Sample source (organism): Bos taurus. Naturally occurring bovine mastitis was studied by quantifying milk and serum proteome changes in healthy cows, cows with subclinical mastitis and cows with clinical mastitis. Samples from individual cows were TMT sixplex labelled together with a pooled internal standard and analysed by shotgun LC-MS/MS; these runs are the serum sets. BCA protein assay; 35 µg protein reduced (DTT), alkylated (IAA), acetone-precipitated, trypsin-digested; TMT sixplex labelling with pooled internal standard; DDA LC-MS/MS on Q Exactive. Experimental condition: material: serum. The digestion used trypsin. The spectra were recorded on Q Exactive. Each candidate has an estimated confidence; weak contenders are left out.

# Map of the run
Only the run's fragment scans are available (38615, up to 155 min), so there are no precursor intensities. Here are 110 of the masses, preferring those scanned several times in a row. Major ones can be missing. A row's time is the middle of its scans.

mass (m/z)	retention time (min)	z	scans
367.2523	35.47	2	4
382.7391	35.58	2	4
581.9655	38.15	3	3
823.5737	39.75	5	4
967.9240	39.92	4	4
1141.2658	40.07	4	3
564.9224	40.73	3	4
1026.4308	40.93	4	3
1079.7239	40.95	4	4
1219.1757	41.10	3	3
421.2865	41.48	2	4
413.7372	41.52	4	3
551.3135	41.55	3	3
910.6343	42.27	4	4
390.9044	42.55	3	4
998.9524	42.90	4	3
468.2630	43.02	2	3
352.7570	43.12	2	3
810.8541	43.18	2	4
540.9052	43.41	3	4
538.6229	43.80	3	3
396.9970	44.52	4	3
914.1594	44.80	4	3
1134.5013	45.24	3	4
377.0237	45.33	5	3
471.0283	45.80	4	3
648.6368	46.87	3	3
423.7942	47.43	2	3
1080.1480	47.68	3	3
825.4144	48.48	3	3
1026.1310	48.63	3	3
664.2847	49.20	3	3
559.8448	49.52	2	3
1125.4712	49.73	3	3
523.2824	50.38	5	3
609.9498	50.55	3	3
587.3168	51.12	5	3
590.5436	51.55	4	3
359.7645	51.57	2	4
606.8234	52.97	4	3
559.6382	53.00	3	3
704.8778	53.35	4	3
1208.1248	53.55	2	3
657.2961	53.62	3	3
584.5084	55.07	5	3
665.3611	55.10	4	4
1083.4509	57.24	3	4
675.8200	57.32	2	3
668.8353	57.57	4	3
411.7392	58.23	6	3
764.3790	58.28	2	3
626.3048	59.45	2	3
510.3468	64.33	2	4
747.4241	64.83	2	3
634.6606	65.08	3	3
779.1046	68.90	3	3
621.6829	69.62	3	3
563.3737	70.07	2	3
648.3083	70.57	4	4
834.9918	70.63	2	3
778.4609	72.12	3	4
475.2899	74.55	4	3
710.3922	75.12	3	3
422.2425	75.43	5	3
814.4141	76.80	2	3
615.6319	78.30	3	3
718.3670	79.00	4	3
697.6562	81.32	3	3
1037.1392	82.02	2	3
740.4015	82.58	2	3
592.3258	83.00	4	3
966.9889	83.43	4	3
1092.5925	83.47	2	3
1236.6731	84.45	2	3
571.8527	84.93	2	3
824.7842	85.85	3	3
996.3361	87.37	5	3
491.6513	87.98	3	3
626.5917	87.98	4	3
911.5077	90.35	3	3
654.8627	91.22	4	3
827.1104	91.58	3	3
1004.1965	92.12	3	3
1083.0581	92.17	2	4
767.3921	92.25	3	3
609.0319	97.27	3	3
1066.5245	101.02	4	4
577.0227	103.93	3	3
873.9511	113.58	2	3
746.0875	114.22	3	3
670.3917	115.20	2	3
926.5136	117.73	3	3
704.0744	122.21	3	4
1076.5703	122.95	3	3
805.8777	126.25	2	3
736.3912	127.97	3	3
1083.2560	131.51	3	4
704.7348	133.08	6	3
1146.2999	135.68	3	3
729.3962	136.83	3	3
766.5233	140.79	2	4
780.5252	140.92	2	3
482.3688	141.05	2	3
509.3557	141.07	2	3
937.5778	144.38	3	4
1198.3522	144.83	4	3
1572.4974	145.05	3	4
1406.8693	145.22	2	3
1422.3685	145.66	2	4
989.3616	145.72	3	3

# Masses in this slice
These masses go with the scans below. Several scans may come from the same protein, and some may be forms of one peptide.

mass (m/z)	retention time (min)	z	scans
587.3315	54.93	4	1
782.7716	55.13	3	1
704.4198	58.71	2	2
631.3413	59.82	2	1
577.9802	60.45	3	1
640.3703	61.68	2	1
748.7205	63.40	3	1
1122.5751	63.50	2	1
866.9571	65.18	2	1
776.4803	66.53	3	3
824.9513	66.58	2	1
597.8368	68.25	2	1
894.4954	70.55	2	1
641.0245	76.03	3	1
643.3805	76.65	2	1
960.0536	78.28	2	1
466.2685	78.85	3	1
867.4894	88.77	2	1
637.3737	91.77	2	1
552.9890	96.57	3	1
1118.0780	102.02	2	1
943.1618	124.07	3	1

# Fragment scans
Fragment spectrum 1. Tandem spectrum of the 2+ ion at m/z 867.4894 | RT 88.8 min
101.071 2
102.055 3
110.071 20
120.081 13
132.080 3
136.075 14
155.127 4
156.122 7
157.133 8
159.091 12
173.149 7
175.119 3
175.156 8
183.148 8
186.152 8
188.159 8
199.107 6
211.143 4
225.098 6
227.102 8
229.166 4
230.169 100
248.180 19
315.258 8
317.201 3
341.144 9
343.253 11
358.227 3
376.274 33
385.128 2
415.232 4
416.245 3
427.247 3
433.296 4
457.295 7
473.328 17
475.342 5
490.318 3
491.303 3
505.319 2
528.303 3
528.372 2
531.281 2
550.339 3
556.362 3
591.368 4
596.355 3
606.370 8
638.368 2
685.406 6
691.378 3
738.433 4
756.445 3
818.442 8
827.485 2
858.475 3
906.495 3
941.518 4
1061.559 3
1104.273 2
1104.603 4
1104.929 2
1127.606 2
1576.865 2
First choice: [TMT6plex]-LNVEAANWMVK[TMT6plex] selected as M+1, 90%
Labelled peaks: cleaved tag = 230.169, y1 = 376.274, imm W = 159.091, b1 = 343.253, a1 = 315.258, b2 = 457.295, b4 = 685.406, y2 = 475.342, b7 = 941.518, b5-H2O = 738.433, b5 = 756.445, b3 = 556.362, y5 = 906.495, precursor-NH3 2+ = 858.475, imm E = 102.055, b6 = 827.485, a3 = 528.372, b8 = 1127.606

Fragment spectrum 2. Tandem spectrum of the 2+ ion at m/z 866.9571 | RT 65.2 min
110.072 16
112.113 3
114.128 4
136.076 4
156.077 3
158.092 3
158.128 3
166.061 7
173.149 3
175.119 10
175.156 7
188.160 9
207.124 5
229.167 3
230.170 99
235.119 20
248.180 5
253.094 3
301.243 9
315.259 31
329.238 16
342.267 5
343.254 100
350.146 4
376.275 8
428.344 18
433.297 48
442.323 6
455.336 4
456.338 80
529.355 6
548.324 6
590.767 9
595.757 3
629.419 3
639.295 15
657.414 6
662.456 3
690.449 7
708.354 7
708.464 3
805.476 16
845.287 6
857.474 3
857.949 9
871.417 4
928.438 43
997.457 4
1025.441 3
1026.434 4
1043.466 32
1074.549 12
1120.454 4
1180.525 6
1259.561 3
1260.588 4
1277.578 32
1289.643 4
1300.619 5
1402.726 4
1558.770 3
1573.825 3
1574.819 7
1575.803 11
First choice: [TMT6plex]-LIPHN[Deamidated]GYC[Carbamidomethyl]DGK[TMT6plex], 99%
Labelled peaks: b1 = 343.254, cleaved tag = 230.170, b2 = 456.338, y2 = 433.297, y6 = 928.438, y9 = 1277.578, y7 = 1043.466, a1 = 315.259, int. PH = 235.119, a2 = 428.344, b5 = 805.476, imm H = 110.072, y9 2+ = 639.295, precursor-H2O 2+ = 857.949, y8 2+ = 590.767, y1 = 376.275, b4 = 690.449, y4 = 708.354, y8 = 1180.525, y3 = 548.324, int. PH-CO = 207.124, b9 = 1300.619, imm Y = 136.076, y7-NH3 = 1026.434, y5 = 871.417, int. PHN[Deamidated] = 350.146, a4 = 662.456, y9-H2O = 1259.561, int. HN[Deamidated] = 253.094

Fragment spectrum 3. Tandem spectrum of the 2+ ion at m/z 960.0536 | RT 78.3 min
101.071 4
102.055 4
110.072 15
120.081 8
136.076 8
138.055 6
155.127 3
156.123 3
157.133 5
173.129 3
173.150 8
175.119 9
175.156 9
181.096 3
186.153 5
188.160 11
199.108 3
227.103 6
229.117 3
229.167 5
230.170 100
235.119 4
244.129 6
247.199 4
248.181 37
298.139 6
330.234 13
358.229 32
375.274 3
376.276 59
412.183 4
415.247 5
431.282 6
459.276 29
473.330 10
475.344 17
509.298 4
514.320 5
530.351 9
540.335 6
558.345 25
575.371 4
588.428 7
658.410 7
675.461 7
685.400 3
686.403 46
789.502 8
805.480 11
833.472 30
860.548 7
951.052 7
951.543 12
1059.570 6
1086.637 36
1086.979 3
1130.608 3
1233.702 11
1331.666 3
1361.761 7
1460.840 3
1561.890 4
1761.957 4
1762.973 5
First choice: [TMT6plex]-QTVQFPEANSLVK[TMT6plex], 99%
Labelled peaks: cleaved tag = 230.170, y1 = 376.276, b4 = 686.403, y8 = 1086.637, b1 = 358.229, b5 = 833.472, b2 = 459.276, b3 = 558.345, y2 = 475.344, a1 = 330.234, precursor-NH3 2+ = 951.543, a5 = 805.480, y9 = 1233.702, a3 = 530.351, imm F = 120.081, y5 = 789.502, y3 = 588.428, y4 = 675.461, y6 = 860.548, a4 = 658.410, y10 = 1361.761, precursor-H2O 2+ = 951.052, a2 = 431.282, int. PE = 227.103, b3-H2O = 540.335, int. PEA = 298.139, b7 = 1059.570, y12 = 1561.890, imm Q = 101.071, int. PEAN = 412.183, imm E = 102.055, b8 = 1130.608, int. PE-CO = 199.108, y11 = 1460.840

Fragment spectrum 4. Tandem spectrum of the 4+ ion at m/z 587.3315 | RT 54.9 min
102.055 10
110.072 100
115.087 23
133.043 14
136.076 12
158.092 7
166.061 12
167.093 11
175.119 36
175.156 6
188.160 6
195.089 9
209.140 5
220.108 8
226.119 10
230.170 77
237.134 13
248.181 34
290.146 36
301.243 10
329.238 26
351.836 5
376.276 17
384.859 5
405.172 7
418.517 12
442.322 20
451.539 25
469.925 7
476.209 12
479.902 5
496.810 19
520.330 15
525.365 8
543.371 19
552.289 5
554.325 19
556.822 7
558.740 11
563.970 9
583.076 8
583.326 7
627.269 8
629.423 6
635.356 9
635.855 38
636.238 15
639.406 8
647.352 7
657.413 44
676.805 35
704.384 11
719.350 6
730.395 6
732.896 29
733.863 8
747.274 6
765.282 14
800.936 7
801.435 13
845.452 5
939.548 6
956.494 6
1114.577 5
First choice: [TMT6plex]-VITNPQGHYDK[TMT6plex]DSGK[TMT6plex], 99%
Labelled peaks: imm H = 110.072, cleaved tag = 230.170, b4 = 657.413, y7 2+ = 635.855, y9 2+ = 732.896, b1 = 329.238, b2 = 442.322, y6 2+ = 554.325, b3 = 543.371, y5 2+ = 496.810, y1 = 376.276, y3 = 520.330, imm Y = 136.076, int. GH-CO = 167.093, y8 2+ = 704.384, a1 = 301.243, int. PQ = 226.119, y4 = 635.356, int. GH = 195.089, y11 3+ = 563.970, b3-H2O = 525.365, precursor-NH3 4+ = 583.076, b4-H2O = 639.406, precursor-NH3 4+ isotope = 583.326, y8 3+ = 469.925, b7 = 939.548, y11 2+ = 845.452

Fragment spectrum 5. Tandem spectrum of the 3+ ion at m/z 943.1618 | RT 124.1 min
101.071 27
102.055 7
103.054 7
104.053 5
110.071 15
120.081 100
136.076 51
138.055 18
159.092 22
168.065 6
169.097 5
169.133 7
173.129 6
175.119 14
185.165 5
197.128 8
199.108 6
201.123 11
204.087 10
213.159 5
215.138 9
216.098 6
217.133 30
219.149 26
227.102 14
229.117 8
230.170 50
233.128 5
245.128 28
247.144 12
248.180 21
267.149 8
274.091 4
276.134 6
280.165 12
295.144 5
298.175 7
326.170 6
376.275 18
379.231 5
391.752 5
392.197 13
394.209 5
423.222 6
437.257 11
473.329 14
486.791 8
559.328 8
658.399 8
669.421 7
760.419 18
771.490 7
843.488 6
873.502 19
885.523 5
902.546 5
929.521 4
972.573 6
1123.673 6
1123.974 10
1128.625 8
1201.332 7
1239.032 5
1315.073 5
First choice: unassigned

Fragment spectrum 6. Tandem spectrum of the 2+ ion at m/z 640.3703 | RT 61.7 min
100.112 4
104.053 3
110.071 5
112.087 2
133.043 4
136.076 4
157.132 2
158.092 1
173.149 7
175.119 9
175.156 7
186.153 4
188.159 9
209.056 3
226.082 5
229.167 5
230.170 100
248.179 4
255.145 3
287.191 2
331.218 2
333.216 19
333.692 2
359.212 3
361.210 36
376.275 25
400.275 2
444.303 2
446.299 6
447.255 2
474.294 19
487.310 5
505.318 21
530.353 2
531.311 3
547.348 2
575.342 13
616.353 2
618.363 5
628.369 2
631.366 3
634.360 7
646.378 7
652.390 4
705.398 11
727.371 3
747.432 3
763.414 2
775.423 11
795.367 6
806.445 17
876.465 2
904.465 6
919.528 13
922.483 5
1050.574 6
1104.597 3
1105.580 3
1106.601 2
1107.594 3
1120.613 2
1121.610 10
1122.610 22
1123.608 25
First choice: [TMT6plex]-MLTAEEK[TMT6plex], 99%
Labelled peaks: cleaved tag = 230.170, b1 = 361.210, y1 = 376.275, y2 = 505.318, a1 = 333.216, b2 = 474.294, y5 = 806.445, b3 = 575.342, y6 = 919.528, b5 = 775.423, y4 = 705.398, y3 = 634.360, b4 = 646.378, b6 = 904.465, a2 = 446.299, y2-H2O = 487.310, precursor-H2O 2+ = 631.366, imm M = 104.053, b4-H2O = 628.369, a6 = 876.465, a3 = 547.348, y3-H2O = 616.353

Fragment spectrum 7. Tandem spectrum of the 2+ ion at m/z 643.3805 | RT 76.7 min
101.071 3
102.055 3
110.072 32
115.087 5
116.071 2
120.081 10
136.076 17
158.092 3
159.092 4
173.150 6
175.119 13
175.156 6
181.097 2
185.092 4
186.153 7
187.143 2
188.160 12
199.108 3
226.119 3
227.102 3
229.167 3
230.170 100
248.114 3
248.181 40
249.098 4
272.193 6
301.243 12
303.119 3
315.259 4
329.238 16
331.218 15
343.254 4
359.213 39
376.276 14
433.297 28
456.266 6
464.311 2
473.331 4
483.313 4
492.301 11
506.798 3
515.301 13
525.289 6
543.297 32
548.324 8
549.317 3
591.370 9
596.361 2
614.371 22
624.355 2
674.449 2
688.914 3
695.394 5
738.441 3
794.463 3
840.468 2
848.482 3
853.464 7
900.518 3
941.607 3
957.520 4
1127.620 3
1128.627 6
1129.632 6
First choice: [TMT6plex]-VYVFN[Deamidated]GK[TMT6plex], 99%
Labelled peaks: cleaved tag = 230.170, y2 = 433.297, imm Y = 136.076, b1 = 329.238, y1 = 376.276, a1 = 301.243, b2 = 492.301, imm F = 120.081, b3 = 591.370, y3 = 548.324, b5 = 853.464, y4 = 695.394, y6 = 957.520, b4 = 738.441, y5 = 794.463, a2 = 464.311

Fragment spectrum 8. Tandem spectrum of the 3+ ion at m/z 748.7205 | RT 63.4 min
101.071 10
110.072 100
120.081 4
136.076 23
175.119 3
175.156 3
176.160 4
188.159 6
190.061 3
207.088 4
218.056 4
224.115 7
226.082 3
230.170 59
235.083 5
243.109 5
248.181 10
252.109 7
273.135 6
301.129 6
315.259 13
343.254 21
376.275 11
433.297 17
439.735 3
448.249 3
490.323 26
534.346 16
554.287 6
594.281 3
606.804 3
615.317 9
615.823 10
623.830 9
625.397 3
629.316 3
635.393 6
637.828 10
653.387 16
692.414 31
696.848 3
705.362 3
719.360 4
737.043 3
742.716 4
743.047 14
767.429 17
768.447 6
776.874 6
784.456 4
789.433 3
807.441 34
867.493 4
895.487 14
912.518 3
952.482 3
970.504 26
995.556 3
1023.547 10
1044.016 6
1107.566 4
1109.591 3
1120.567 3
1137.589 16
First choice: [TMT6plex]-IFYNQQNHYDGTTGK[TMT6plex], 99%
Labelled peaks: imm H = 110.072, cleaved tag = 230.170, y6 = 807.441, y5 = 692.414, b2 = 490.323, y7 = 970.504, imm Y = 136.076, b1 = 343.254, y2 = 433.297, b4 = 767.429, b3 = 653.387, b7 = 1137.589, y3 = 534.346, b5 = 895.487, precursor-NH3 3+ = 743.047, a1 = 315.259, y1 = 376.275, b6 = 1023.547, b8 2+ = 637.828, imm Q = 101.071, int. NH = 252.109, int. NH-CO = 224.115, y4 = 635.393, int. HY-CO = 273.135, b10 2+ = 776.874, int. HY = 301.129, y8 2+ = 554.287, int. NQ = 243.109, precursor-H2O 3+ = 742.716, imm F = 120.081, y8 = 1107.566, a5 = 867.493, b9 2+ = 719.360, a7 = 1109.591, y6-H2O = 789.433, a3 = 625.397, b7-NH3 = 1120.567, b8-NH3 2+ = 629.316, a6 = 995.556

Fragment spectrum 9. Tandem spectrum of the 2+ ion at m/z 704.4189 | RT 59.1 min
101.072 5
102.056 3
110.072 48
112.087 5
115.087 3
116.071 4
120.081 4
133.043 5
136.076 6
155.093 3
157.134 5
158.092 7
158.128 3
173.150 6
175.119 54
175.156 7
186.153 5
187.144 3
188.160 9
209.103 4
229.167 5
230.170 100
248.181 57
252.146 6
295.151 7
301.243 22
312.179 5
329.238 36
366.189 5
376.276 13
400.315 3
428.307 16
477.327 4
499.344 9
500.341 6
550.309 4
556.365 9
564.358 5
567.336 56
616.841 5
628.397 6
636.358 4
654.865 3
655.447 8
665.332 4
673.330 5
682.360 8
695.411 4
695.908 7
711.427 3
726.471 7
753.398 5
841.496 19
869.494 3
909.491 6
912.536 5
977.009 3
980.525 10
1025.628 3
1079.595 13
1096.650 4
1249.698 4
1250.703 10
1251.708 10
First choice: [TMT6plex]-VVAGVAN[Deamidated]ALAHR, 99%
Labelled peaks: cleaved tag = 230.170, y5 = 567.336, y1 = 175.119, imm H = 110.072, b1 = 329.238, a1 = 301.243, b7 = 841.496, b2 = 428.307, y11 = 1079.595, y10 = 980.525, b4 = 556.365, b3 = 499.344, y6 = 682.360, y1-NH3 = 158.092, y2-NH3 = 295.151, precursor-NH3 2+ = 695.908, b6 = 726.471, y9 = 909.491, imm R-NH3 = 112.087, y3-NH3 = 366.189, b8 = 912.536, y7 = 753.398, y2 = 312.179, int. AH = 209.103, y5-NH3 = 550.309, b10 = 1096.650, precursor-H2O 2+ = 695.411, y6-NH3 = 665.332, b9 = 1025.628, a2 = 400.315

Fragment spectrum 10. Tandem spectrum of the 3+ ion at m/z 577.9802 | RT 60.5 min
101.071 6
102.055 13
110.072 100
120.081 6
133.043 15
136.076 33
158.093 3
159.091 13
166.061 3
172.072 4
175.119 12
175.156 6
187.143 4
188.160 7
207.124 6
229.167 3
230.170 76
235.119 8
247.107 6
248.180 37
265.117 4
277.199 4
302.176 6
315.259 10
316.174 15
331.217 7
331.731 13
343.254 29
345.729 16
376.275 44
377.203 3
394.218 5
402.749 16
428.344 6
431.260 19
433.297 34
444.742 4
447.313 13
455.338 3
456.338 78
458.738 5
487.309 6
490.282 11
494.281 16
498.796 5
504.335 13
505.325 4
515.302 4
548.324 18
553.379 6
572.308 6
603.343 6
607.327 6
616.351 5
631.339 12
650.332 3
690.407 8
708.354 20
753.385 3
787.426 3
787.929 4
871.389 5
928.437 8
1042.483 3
Against scan 2, the neutral mass is about 0.98 Da lighter. Recurring here: that scan's b1, b2, y1, y2, y3, y4 and y6. Moved by the same mass: that scan's y7 to 1042.483.
First choice: [TMT6plex]-LIPHNGYC[Carbamidomethyl]DGK[TMT6plex], 99%
Labelled peaks: imm H = 110.072, b2 = 456.338, cleaved tag = 230.170, y1 = 376.275, y2 = 433.297, imm Y = 136.076, b1 = 343.254, y4 = 708.354, b6 2+ = 431.260, y3 = 548.324, b4 2+ = 345.729, b5 2+ = 402.749, imm C(cam) = 133.043, a1 = 315.259, y6 = 928.437, int. PH = 235.119, a2 = 428.344, precursor-NH3 3+ = 572.308, int. PH-CO = 207.124, int. NG = 172.072, y7 = 1042.483

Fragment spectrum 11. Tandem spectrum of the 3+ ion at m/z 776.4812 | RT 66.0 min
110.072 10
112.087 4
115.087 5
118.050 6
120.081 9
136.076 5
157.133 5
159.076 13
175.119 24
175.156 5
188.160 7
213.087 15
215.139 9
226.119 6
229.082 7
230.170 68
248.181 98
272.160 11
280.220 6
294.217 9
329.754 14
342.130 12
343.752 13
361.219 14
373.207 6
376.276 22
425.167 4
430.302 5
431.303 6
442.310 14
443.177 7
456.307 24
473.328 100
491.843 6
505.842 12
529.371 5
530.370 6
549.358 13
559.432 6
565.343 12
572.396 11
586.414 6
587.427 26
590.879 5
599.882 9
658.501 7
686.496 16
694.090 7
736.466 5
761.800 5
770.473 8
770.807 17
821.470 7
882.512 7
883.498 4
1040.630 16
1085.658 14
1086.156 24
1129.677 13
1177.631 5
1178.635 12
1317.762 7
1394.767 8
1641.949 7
First choice: not identified

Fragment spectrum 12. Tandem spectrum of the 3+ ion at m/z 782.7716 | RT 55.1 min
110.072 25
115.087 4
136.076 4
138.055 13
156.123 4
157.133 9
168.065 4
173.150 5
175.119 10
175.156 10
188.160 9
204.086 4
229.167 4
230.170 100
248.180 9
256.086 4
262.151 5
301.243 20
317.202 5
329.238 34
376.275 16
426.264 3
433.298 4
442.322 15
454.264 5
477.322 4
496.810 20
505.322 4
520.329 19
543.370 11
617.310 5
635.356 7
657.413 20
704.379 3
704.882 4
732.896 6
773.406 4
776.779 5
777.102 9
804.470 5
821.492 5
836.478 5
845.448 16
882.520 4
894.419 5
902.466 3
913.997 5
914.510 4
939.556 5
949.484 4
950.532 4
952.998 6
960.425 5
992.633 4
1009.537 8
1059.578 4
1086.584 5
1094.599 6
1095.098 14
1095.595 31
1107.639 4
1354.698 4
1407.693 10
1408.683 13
Same neutral mass as scan 4, in a different charge state and at about the same time. The peaks in common include scan 4's b4, y1, y3, y4, y5 2+, y8 2+, y9 2+ and y11 2+.
First choice: [TMT6plex]-VITNPQGHYDK[TMT6plex]DSGK[TMT6plex], 99%
Labelled peaks: cleaved tag = 230.170, b1 = 329.238, imm H = 110.072, b4 = 657.413, y5 2+ = 496.810, a1 = 301.243, y3 = 520.329, y1 = 376.275, y11 2+ = 845.448, b2 = 442.322, b3 = 543.370, precursor-NH3 3+ = 777.102, y14 2+ = 1009.537, y4 = 635.356, y13 2+ = 952.998, y9 2+ = 732.896, b12 2+ = 913.997, imm Y = 136.076, b8-NH3 = 1059.578, y2 = 433.298, b10 = 1354.698, y6 = 1107.639, y8 2+ isotope = 704.882, b6 = 882.520, y8 2+ = 704.379, y12 2+ = 902.466

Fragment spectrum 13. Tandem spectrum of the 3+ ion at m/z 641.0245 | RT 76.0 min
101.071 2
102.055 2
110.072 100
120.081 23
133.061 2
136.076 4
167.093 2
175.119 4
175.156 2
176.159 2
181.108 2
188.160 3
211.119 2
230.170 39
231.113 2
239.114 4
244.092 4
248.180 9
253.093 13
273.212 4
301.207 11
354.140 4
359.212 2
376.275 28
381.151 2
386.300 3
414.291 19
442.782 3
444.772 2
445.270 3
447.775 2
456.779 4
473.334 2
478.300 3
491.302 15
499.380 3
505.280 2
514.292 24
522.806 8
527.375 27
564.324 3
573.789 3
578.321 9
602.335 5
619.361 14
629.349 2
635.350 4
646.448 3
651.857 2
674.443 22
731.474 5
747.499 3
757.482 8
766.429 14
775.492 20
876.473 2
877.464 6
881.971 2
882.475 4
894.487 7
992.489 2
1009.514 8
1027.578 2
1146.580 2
First choice: [TMT6plex]-ALLFTHDQFQDK[TMT6plex], 99%
Labelled peaks: imm H = 110.072, cleaved tag = 230.170, y1 = 376.275, b3 = 527.375, b7 2+ = 514.292, imm F = 120.081, b4 = 674.443, b5 = 775.492, b2 = 414.291, y2 = 491.302, y4 = 766.429, y3 = 619.361, int. HD = 253.093, b1 = 301.207, b8 2+ = 578.321, b5-H2O = 757.482, y6 = 1009.514, y5 = 894.487, y5-NH3 = 877.464, y3-NH3 = 602.335, b6 2+ = 456.779, int. TH = 239.114, int. THD = 354.140, int. DQ = 244.092, precursor-NH3 3+ = 635.350, a1 = 273.212, a4 = 646.448, a5 = 747.499, a2 = 386.300, a3 = 499.380, y7 2+ = 573.789, b7 = 1027.578, imm Q = 101.071, int. HDQ = 381.151, b6-H2O 2+ = 447.775, b9 2+ = 651.857, int. TH-CO = 211.119, y5-H2O = 876.473, y6-NH3 = 992.489, y7 = 1146.580

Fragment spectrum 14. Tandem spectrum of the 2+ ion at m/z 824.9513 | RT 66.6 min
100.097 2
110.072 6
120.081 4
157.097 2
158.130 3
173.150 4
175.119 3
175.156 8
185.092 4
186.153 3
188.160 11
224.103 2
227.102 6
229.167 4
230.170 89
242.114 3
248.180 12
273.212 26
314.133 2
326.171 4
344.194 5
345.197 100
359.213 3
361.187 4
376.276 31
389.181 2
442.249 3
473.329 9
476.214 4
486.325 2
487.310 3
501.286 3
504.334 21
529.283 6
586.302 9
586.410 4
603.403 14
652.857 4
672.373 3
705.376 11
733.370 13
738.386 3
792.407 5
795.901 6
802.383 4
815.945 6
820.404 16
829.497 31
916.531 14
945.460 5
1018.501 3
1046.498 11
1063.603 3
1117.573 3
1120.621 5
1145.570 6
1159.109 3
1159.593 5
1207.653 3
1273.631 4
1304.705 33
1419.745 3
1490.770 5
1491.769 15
First choice: [TMT6plex]-DPSGFSPEVQK[TMT6plex], 99%
Labelled peaks: b1 = 345.197, cleaved tag = 230.170, y10 = 1304.705, y5 = 829.497, y1 = 376.276, y2 = 504.334, b6 = 820.404, y3 = 603.403, y6 = 916.531, b5 = 733.370, b8 = 1046.498, a5 = 705.376, b4 = 586.302, precursor-H2O 2+ = 815.945, b9 = 1145.570, b3 = 529.283, int. PE = 227.102, y8 = 1120.621, a6 = 792.407, b10 = 1273.631, imm F = 120.081, y10 2+ = 652.857, int. PS = 185.092, int. PSGFS = 476.214, int. PEV = 326.171, int. PSG = 242.114, y7 = 1063.603, y2-NH3 = 487.310, b2 = 442.249, a8 = 1018.501, a3 = 501.286, y9 = 1207.653, a9 = 1117.573, int. PSGF = 389.181, y2-H2O = 486.325, int. PS-CO = 157.097, int. SPE = 314.133, int. PSG-H2O = 224.103

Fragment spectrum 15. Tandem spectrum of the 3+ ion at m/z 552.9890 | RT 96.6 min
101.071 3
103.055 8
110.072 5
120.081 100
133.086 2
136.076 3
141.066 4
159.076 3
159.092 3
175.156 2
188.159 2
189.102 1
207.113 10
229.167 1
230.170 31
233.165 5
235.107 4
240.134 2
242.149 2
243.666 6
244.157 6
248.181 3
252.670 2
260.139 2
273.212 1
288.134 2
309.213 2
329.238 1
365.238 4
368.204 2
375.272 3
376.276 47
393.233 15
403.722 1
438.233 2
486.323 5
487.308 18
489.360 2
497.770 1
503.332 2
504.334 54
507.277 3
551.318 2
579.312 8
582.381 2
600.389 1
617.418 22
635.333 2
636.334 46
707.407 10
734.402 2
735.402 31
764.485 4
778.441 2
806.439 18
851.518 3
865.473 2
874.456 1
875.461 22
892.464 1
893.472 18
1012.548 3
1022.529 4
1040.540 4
First choice: [TMT6plex]-YWGVASFLQK[TMT6plex], 99%
Labelled peaks: imm F = 120.081, y2 = 504.334, y1 = 376.276, b3 = 636.334, cleaved tag = 230.170, b4 = 735.402, b6-H2O = 875.461, y3 = 617.418, y2-NH3 = 487.308, b5 = 806.439, b6 = 893.472, b1 = 393.233, int. SF-CO = 207.113, a4 = 707.407, b2 = 579.312, y2-NH3 2+ = 244.157, y2-H2O = 486.323, a1 = 365.238, b7-H2O = 1022.529, int. SF = 235.107, b7 = 1040.540, int. AS-H2O = 141.066, y4 = 764.485, a7 = 1012.548, y5 = 851.518, imm Q = 101.071, imm W = 159.092, imm Y = 136.076, int. AS = 159.076, a6 = 865.473, y2 2+ = 252.670, a5 = 778.441, y3 2+ = 309.213, a2 = 551.318, int. LQ = 242.149, y3-NH3 = 600.389

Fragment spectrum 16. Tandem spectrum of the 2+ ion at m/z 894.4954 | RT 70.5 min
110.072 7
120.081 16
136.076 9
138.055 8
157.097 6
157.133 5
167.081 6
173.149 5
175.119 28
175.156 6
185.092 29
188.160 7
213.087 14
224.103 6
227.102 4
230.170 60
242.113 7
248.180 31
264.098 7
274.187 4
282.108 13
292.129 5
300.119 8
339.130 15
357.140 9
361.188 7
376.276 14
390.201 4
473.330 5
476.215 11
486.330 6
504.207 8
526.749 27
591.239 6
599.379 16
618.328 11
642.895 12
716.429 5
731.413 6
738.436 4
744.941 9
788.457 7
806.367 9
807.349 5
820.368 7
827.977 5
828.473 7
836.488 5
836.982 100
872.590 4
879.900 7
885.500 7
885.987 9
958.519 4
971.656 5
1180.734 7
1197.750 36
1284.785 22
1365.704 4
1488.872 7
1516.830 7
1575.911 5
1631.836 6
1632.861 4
First choice: DPSGFSPEVQK[TMT6plex]IVR, 99%
Labelled peaks: y13 2+ = 836.982, cleaved tag = 230.170, y8 = 1197.750, a2 = 185.092, y1 = 175.119, y9 = 1284.785, y8 2+ = 599.379, imm F = 120.081, b4-H2O = 339.130, b2 = 213.087, b3-H2O = 282.108, y9 2+ = 642.895, a5 = 476.215, precursor-NH3 2+ = 885.987, y11 2+ = 744.941, b4 = 357.140, b3 = 300.119, b5 = 504.207, y11 = 1488.872, int. PSG = 242.113, y12 2+ = 788.457, y13-NH3 2+ = 828.473, y8-NH3 = 1180.734, b6 = 591.239, int. PSG-H2O = 224.103, y6 = 971.656, y13-H2O 2+ = 827.977, y12 = 1575.911, y10 2+ = 716.429, int. SGF = 292.129, int. PE = 227.102, y2 = 274.187, y5 = 872.590

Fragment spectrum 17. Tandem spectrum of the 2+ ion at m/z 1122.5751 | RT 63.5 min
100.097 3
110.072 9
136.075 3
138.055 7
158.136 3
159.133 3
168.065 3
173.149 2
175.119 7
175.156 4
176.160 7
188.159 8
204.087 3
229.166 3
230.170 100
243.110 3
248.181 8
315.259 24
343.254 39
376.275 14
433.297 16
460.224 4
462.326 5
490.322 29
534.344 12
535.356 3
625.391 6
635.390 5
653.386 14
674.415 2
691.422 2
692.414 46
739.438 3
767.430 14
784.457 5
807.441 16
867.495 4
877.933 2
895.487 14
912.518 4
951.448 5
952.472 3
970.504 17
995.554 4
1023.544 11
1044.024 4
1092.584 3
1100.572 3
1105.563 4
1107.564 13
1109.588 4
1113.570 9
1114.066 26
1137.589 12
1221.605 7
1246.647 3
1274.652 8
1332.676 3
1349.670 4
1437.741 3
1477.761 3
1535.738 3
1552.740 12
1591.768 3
Same neutral mass as scan 8, in a different charge state and at about the same time. Recurring here: that scan's y1, y2, y3, y4, y5, y6, y7 and y8.
First choice: [TMT6plex]-IFYNQQNHYDGTTGK[TMT6plex], 99%
Labelled peaks: cleaved tag = 230.170, y5 = 692.414, b1 = 343.254, b2 = 490.322, precursor-NH3 2+ = 1114.066, a1 = 315.259, y7 = 970.504, y6 = 807.441, y2 = 433.297, y1 = 376.275, b3 = 653.386, b4 = 767.430, b5 = 895.487, y8 = 1107.564, y3 = 534.344, b10 = 1552.740, b7 = 1137.589, b6 = 1023.544, imm H = 110.072, precursor-H2O 2+ = 1113.570, b8 = 1274.652, y9 = 1221.605, a3 = 625.391, y14 2+ = 951.448, y4 = 635.390, a2 = 462.326, a5 = 867.495, a6 = 995.554, y10 = 1349.670, a7 = 1109.588, a8 = 1246.647, a4 = 739.438, y12 = 1591.768, int. NQ = 243.110, imm Y = 136.075

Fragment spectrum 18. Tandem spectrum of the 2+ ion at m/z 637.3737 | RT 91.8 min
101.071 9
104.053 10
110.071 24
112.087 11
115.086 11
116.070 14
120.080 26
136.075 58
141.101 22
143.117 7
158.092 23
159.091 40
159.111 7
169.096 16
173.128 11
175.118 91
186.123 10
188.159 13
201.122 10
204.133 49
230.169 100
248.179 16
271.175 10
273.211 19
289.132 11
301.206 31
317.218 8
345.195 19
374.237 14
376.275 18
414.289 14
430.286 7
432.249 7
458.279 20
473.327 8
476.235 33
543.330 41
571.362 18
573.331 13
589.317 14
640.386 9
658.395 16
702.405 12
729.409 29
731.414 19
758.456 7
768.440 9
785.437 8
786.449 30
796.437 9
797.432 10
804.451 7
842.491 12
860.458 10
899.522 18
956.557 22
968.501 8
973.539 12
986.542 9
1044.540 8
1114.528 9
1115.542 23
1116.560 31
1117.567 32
First choice: [TMT6plex]-ALEWLGSIR, 75% / none of these, 25%
Labelled peaks: cleaved tag = 230.169, y1 = 175.118, b3 = 543.330, imm W = 159.091, b1 = 301.206, b4 = 729.409, y1-NH3 = 158.092, y6 = 731.414, a1 = 273.211, b2 = 414.289, y8 = 973.539, b5 = 842.491, imm R-NH3 = 112.087, y7 = 860.458, y2-NH3 = 271.175, b7 = 986.542, y4 = 432.249

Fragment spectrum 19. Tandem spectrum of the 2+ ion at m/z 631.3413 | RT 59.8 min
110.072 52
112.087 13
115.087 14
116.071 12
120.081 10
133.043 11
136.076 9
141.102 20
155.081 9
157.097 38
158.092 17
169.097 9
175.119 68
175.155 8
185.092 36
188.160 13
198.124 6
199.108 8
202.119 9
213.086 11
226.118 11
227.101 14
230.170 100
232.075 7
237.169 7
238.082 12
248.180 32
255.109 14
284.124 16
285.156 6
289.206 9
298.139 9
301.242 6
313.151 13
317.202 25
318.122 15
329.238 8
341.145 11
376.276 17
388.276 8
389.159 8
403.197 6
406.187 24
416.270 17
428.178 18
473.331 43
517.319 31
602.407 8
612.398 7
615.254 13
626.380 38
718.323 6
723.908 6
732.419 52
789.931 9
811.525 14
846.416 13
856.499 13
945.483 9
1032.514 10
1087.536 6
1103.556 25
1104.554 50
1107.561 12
First choice: [TMT6plex]-SVTLPEAC[Carbamidomethyl]R, 99%
Labelled peaks: cleaved tag = 230.170, y1 = 175.119, b3 = 517.319, b1 = 317.202, y3 = 406.187, y1-NH3 = 158.092, b2 = 416.270, y2-NH3 = 318.122, b6 = 856.499, imm R-NH3 = 112.087, y7 = 846.416, y5-NH3 = 615.254, imm C(cam) = 133.043, a1 = 289.206, int. PEA = 298.139, y8 = 945.483, a2 = 388.276, y3-NH3 = 389.159

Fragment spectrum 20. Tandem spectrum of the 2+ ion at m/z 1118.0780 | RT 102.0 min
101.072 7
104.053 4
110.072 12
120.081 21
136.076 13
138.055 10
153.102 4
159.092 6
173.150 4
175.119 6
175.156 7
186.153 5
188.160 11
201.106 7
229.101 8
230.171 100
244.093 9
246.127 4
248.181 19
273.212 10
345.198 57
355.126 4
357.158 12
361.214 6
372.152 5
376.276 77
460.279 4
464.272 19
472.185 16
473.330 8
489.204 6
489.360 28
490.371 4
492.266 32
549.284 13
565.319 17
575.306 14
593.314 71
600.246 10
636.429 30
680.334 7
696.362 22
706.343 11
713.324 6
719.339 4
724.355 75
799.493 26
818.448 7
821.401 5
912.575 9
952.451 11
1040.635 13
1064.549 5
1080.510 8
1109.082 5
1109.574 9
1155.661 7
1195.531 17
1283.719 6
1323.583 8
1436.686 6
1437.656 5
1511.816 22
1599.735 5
First choice: [TMT6plex]-DFTMPMQDQLYFIK[TMT6plex], 99%
Labelled peaks: cleaved tag = 230.171, y1 = 376.276, b4 = 724.355, b3 = 593.314, b1 = 345.198, b2 = 492.266, y3 = 636.429, y2 = 489.360, y4 = 799.493, a4 = 696.362, y10 = 1511.816, imm F = 120.081, a2 = 464.272, b8 = 1195.531, a3 = 565.319, int. PMQD = 472.185, b3-H2O = 575.306, y6 = 1040.635, imm Y = 136.076, int. PMQ = 357.158, b6 = 952.451, b4-H2O = 706.343, int. PMQDQ = 600.246, y5 = 912.575, int. QD = 244.093, precursor-NH3 2+ = 1109.574, b7 = 1080.510, b9 = 1323.583, int. MP = 229.101, y7 = 1155.661, imm Q = 101.072, int. MP-CO = 201.106, y8 = 1283.719, b10 = 1436.686, int. QDQ = 372.152, b5 = 821.401, b11 = 1599.735, precursor-H2O 2+ = 1109.082, imm M = 104.053

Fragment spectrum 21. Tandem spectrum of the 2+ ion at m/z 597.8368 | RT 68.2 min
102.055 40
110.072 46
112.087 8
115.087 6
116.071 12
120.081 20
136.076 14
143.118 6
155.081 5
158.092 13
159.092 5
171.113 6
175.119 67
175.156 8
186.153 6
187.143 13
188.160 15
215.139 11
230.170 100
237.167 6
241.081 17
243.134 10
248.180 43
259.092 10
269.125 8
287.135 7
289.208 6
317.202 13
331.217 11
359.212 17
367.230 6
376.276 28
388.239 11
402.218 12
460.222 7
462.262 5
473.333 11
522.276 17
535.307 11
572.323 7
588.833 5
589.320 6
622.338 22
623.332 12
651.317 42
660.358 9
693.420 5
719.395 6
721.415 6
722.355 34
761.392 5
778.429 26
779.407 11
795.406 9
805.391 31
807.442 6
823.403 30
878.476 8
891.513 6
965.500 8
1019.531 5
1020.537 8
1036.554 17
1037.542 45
First choice: [TMT6plex]-SAFSVGLER, 99%
Labelled peaks: cleaved tag = 230.170, y1 = 175.119, imm E = 102.055, b6 = 778.429, b4 = 622.338, imm F = 120.081, b1 = 317.202, y1-NH3 = 158.092, b2 = 388.239, b3 = 535.307, imm R-NH3 = 112.087, y8 = 878.476, y2-NH3 = 287.135, b5 = 721.415, b7 = 891.513, a1 = 289.208, y7 = 807.442, precursor-NH3 2+ = 589.320, precursor-H2O 2+ = 588.833

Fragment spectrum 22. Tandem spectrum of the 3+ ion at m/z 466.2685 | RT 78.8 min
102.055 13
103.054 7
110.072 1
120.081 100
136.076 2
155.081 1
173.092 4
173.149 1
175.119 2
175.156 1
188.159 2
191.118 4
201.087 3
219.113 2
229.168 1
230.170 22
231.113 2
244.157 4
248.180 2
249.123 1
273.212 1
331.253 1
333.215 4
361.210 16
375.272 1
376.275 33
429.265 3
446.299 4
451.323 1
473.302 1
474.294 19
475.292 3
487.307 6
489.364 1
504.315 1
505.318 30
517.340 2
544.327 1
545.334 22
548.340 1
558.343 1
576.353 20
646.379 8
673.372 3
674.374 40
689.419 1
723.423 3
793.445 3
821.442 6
First choice: [TMT6plex]-MIAEFAEK[TMT6plex], 99%
Labelled peaks: imm F = 120.081, b4 = 674.374, y1 = 376.275, y2 = 505.318, b3 = 545.334, cleaved tag = 230.170, y3 = 576.353, b2 = 474.294, b1 = 361.210, imm E = 102.055, a4 = 646.379, y2-H2O = 487.307, b5 = 821.442, int. FA-CO = 191.118, a1 = 333.215, int. AE-CO = 173.092, a2 = 446.299, y2-H2O 2+ = 244.157, int. AE = 201.087, y4 = 723.423, a5 = 793.445, a3 = 517.340, int. FA = 219.113, y3-H2O = 558.343

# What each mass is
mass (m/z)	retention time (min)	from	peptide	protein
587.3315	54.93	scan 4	[TMT6plex]-VITNPQGHYDK[TMT6plex]DSGK[TMT6plex]	C1QB
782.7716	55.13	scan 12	[TMT6plex]-VITNPQGHYDK[TMT6plex]DSGK[TMT6plex]	C1QB
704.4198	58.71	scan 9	[TMT6plex]-VVAGVAN[Deamidated]ALAHR	HBB (or a close relative)
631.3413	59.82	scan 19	[TMT6plex]-SVTLPEAC[Carbamidomethyl]R	ApoN
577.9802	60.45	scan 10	[TMT6plex]-LIPHNGYC[Carbamidomethyl]DGK[TMT6plex]	RBP4
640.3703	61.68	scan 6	[TMT6plex]-MLTAEEK[TMT6plex]	HBB (or a close relative)
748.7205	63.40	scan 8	[TMT6plex]-IFYNQQNHYDGTTGK[TMT6plex]	ADIPOQ
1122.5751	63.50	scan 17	[TMT6plex]-IFYNQQNHYDGTTGK[TMT6plex]	ADIPOQ
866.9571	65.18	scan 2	[TMT6plex]-LIPHN[Deamidated]GYC[Carbamidomethyl]DGK[TMT6plex]	RBP4
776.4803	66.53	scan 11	not assigned	-
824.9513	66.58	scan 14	[TMT6plex]-DPSGFSPEVQK[TMT6plex]	RBP4
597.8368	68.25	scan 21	[TMT6plex]-SAFSVGLER	ADIPOQ
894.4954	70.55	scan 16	DPSGFSPEVQK[TMT6plex]IVR	RBP4
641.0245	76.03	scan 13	[TMT6plex]-ALLFTHDQFQDK[TMT6plex]	ADIPOQ
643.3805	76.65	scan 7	[TMT6plex]-VYVFN[Deamidated]GK[TMT6plex]	GPLD1
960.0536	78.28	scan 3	[TMT6plex]-QTVQFPEANSLVK[TMT6plex]	C1QB
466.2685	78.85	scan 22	[TMT6plex]-MIAEFAEK[TMT6plex]	ApoN
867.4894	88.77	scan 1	[TMT6plex]-LNVEAANWMVK[TMT6plex] selected as M+1	GPLD1
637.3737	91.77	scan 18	[TMT6plex]-ALEWLGSIR (uncertain)	-
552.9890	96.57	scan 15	[TMT6plex]-YWGVASFLQK[TMT6plex]	RBP4
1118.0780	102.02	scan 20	[TMT6plex]-DFTMPMQDQLYFIK[TMT6plex]	ApoN
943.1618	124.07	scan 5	not assigned	-

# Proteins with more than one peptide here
- Scans 1 and 7: 2 peptides of Phosphatidylinositol-glycan-specific phospholipase D (GPLD1, P80109). These scans cover residues 561-571 and 757-763 of its 839 residues.
- Scans 2, 10, 14, 15 and 16: 4 peptides of Retinol-binding protein 4 (RBP4, P18902). These scans cover residues 90-99, 140-153 and 167-177 of its 183 residues.
- Scans 3, 4 and 12: 2 peptides of Complement C1q B chain (C1QB, A0AAA9TM63). These scans cover residues 125-137 and 141-155 of its 246 residues.
- Scans 6 and 9: 2 peptides of Hemoglobin subunit beta (HBB, P02070). These scans cover residues 1-7 and 132-143 of its 145 residues.
- Scans 8, 13, 17 and 21: 3 peptides of Adiponectin (ADIPOQ, Q3Y5Z3). These scans cover residues 108-116, 130-144 and 176-187 of its 240 residues.
- Scans 19, 20 and 22: 3 peptides of Ovarian and testicular apolipoprotein N (ApoN, Q68RU0). These scans cover residues 151-159, 172-179 and 223-236 of its 259 residues.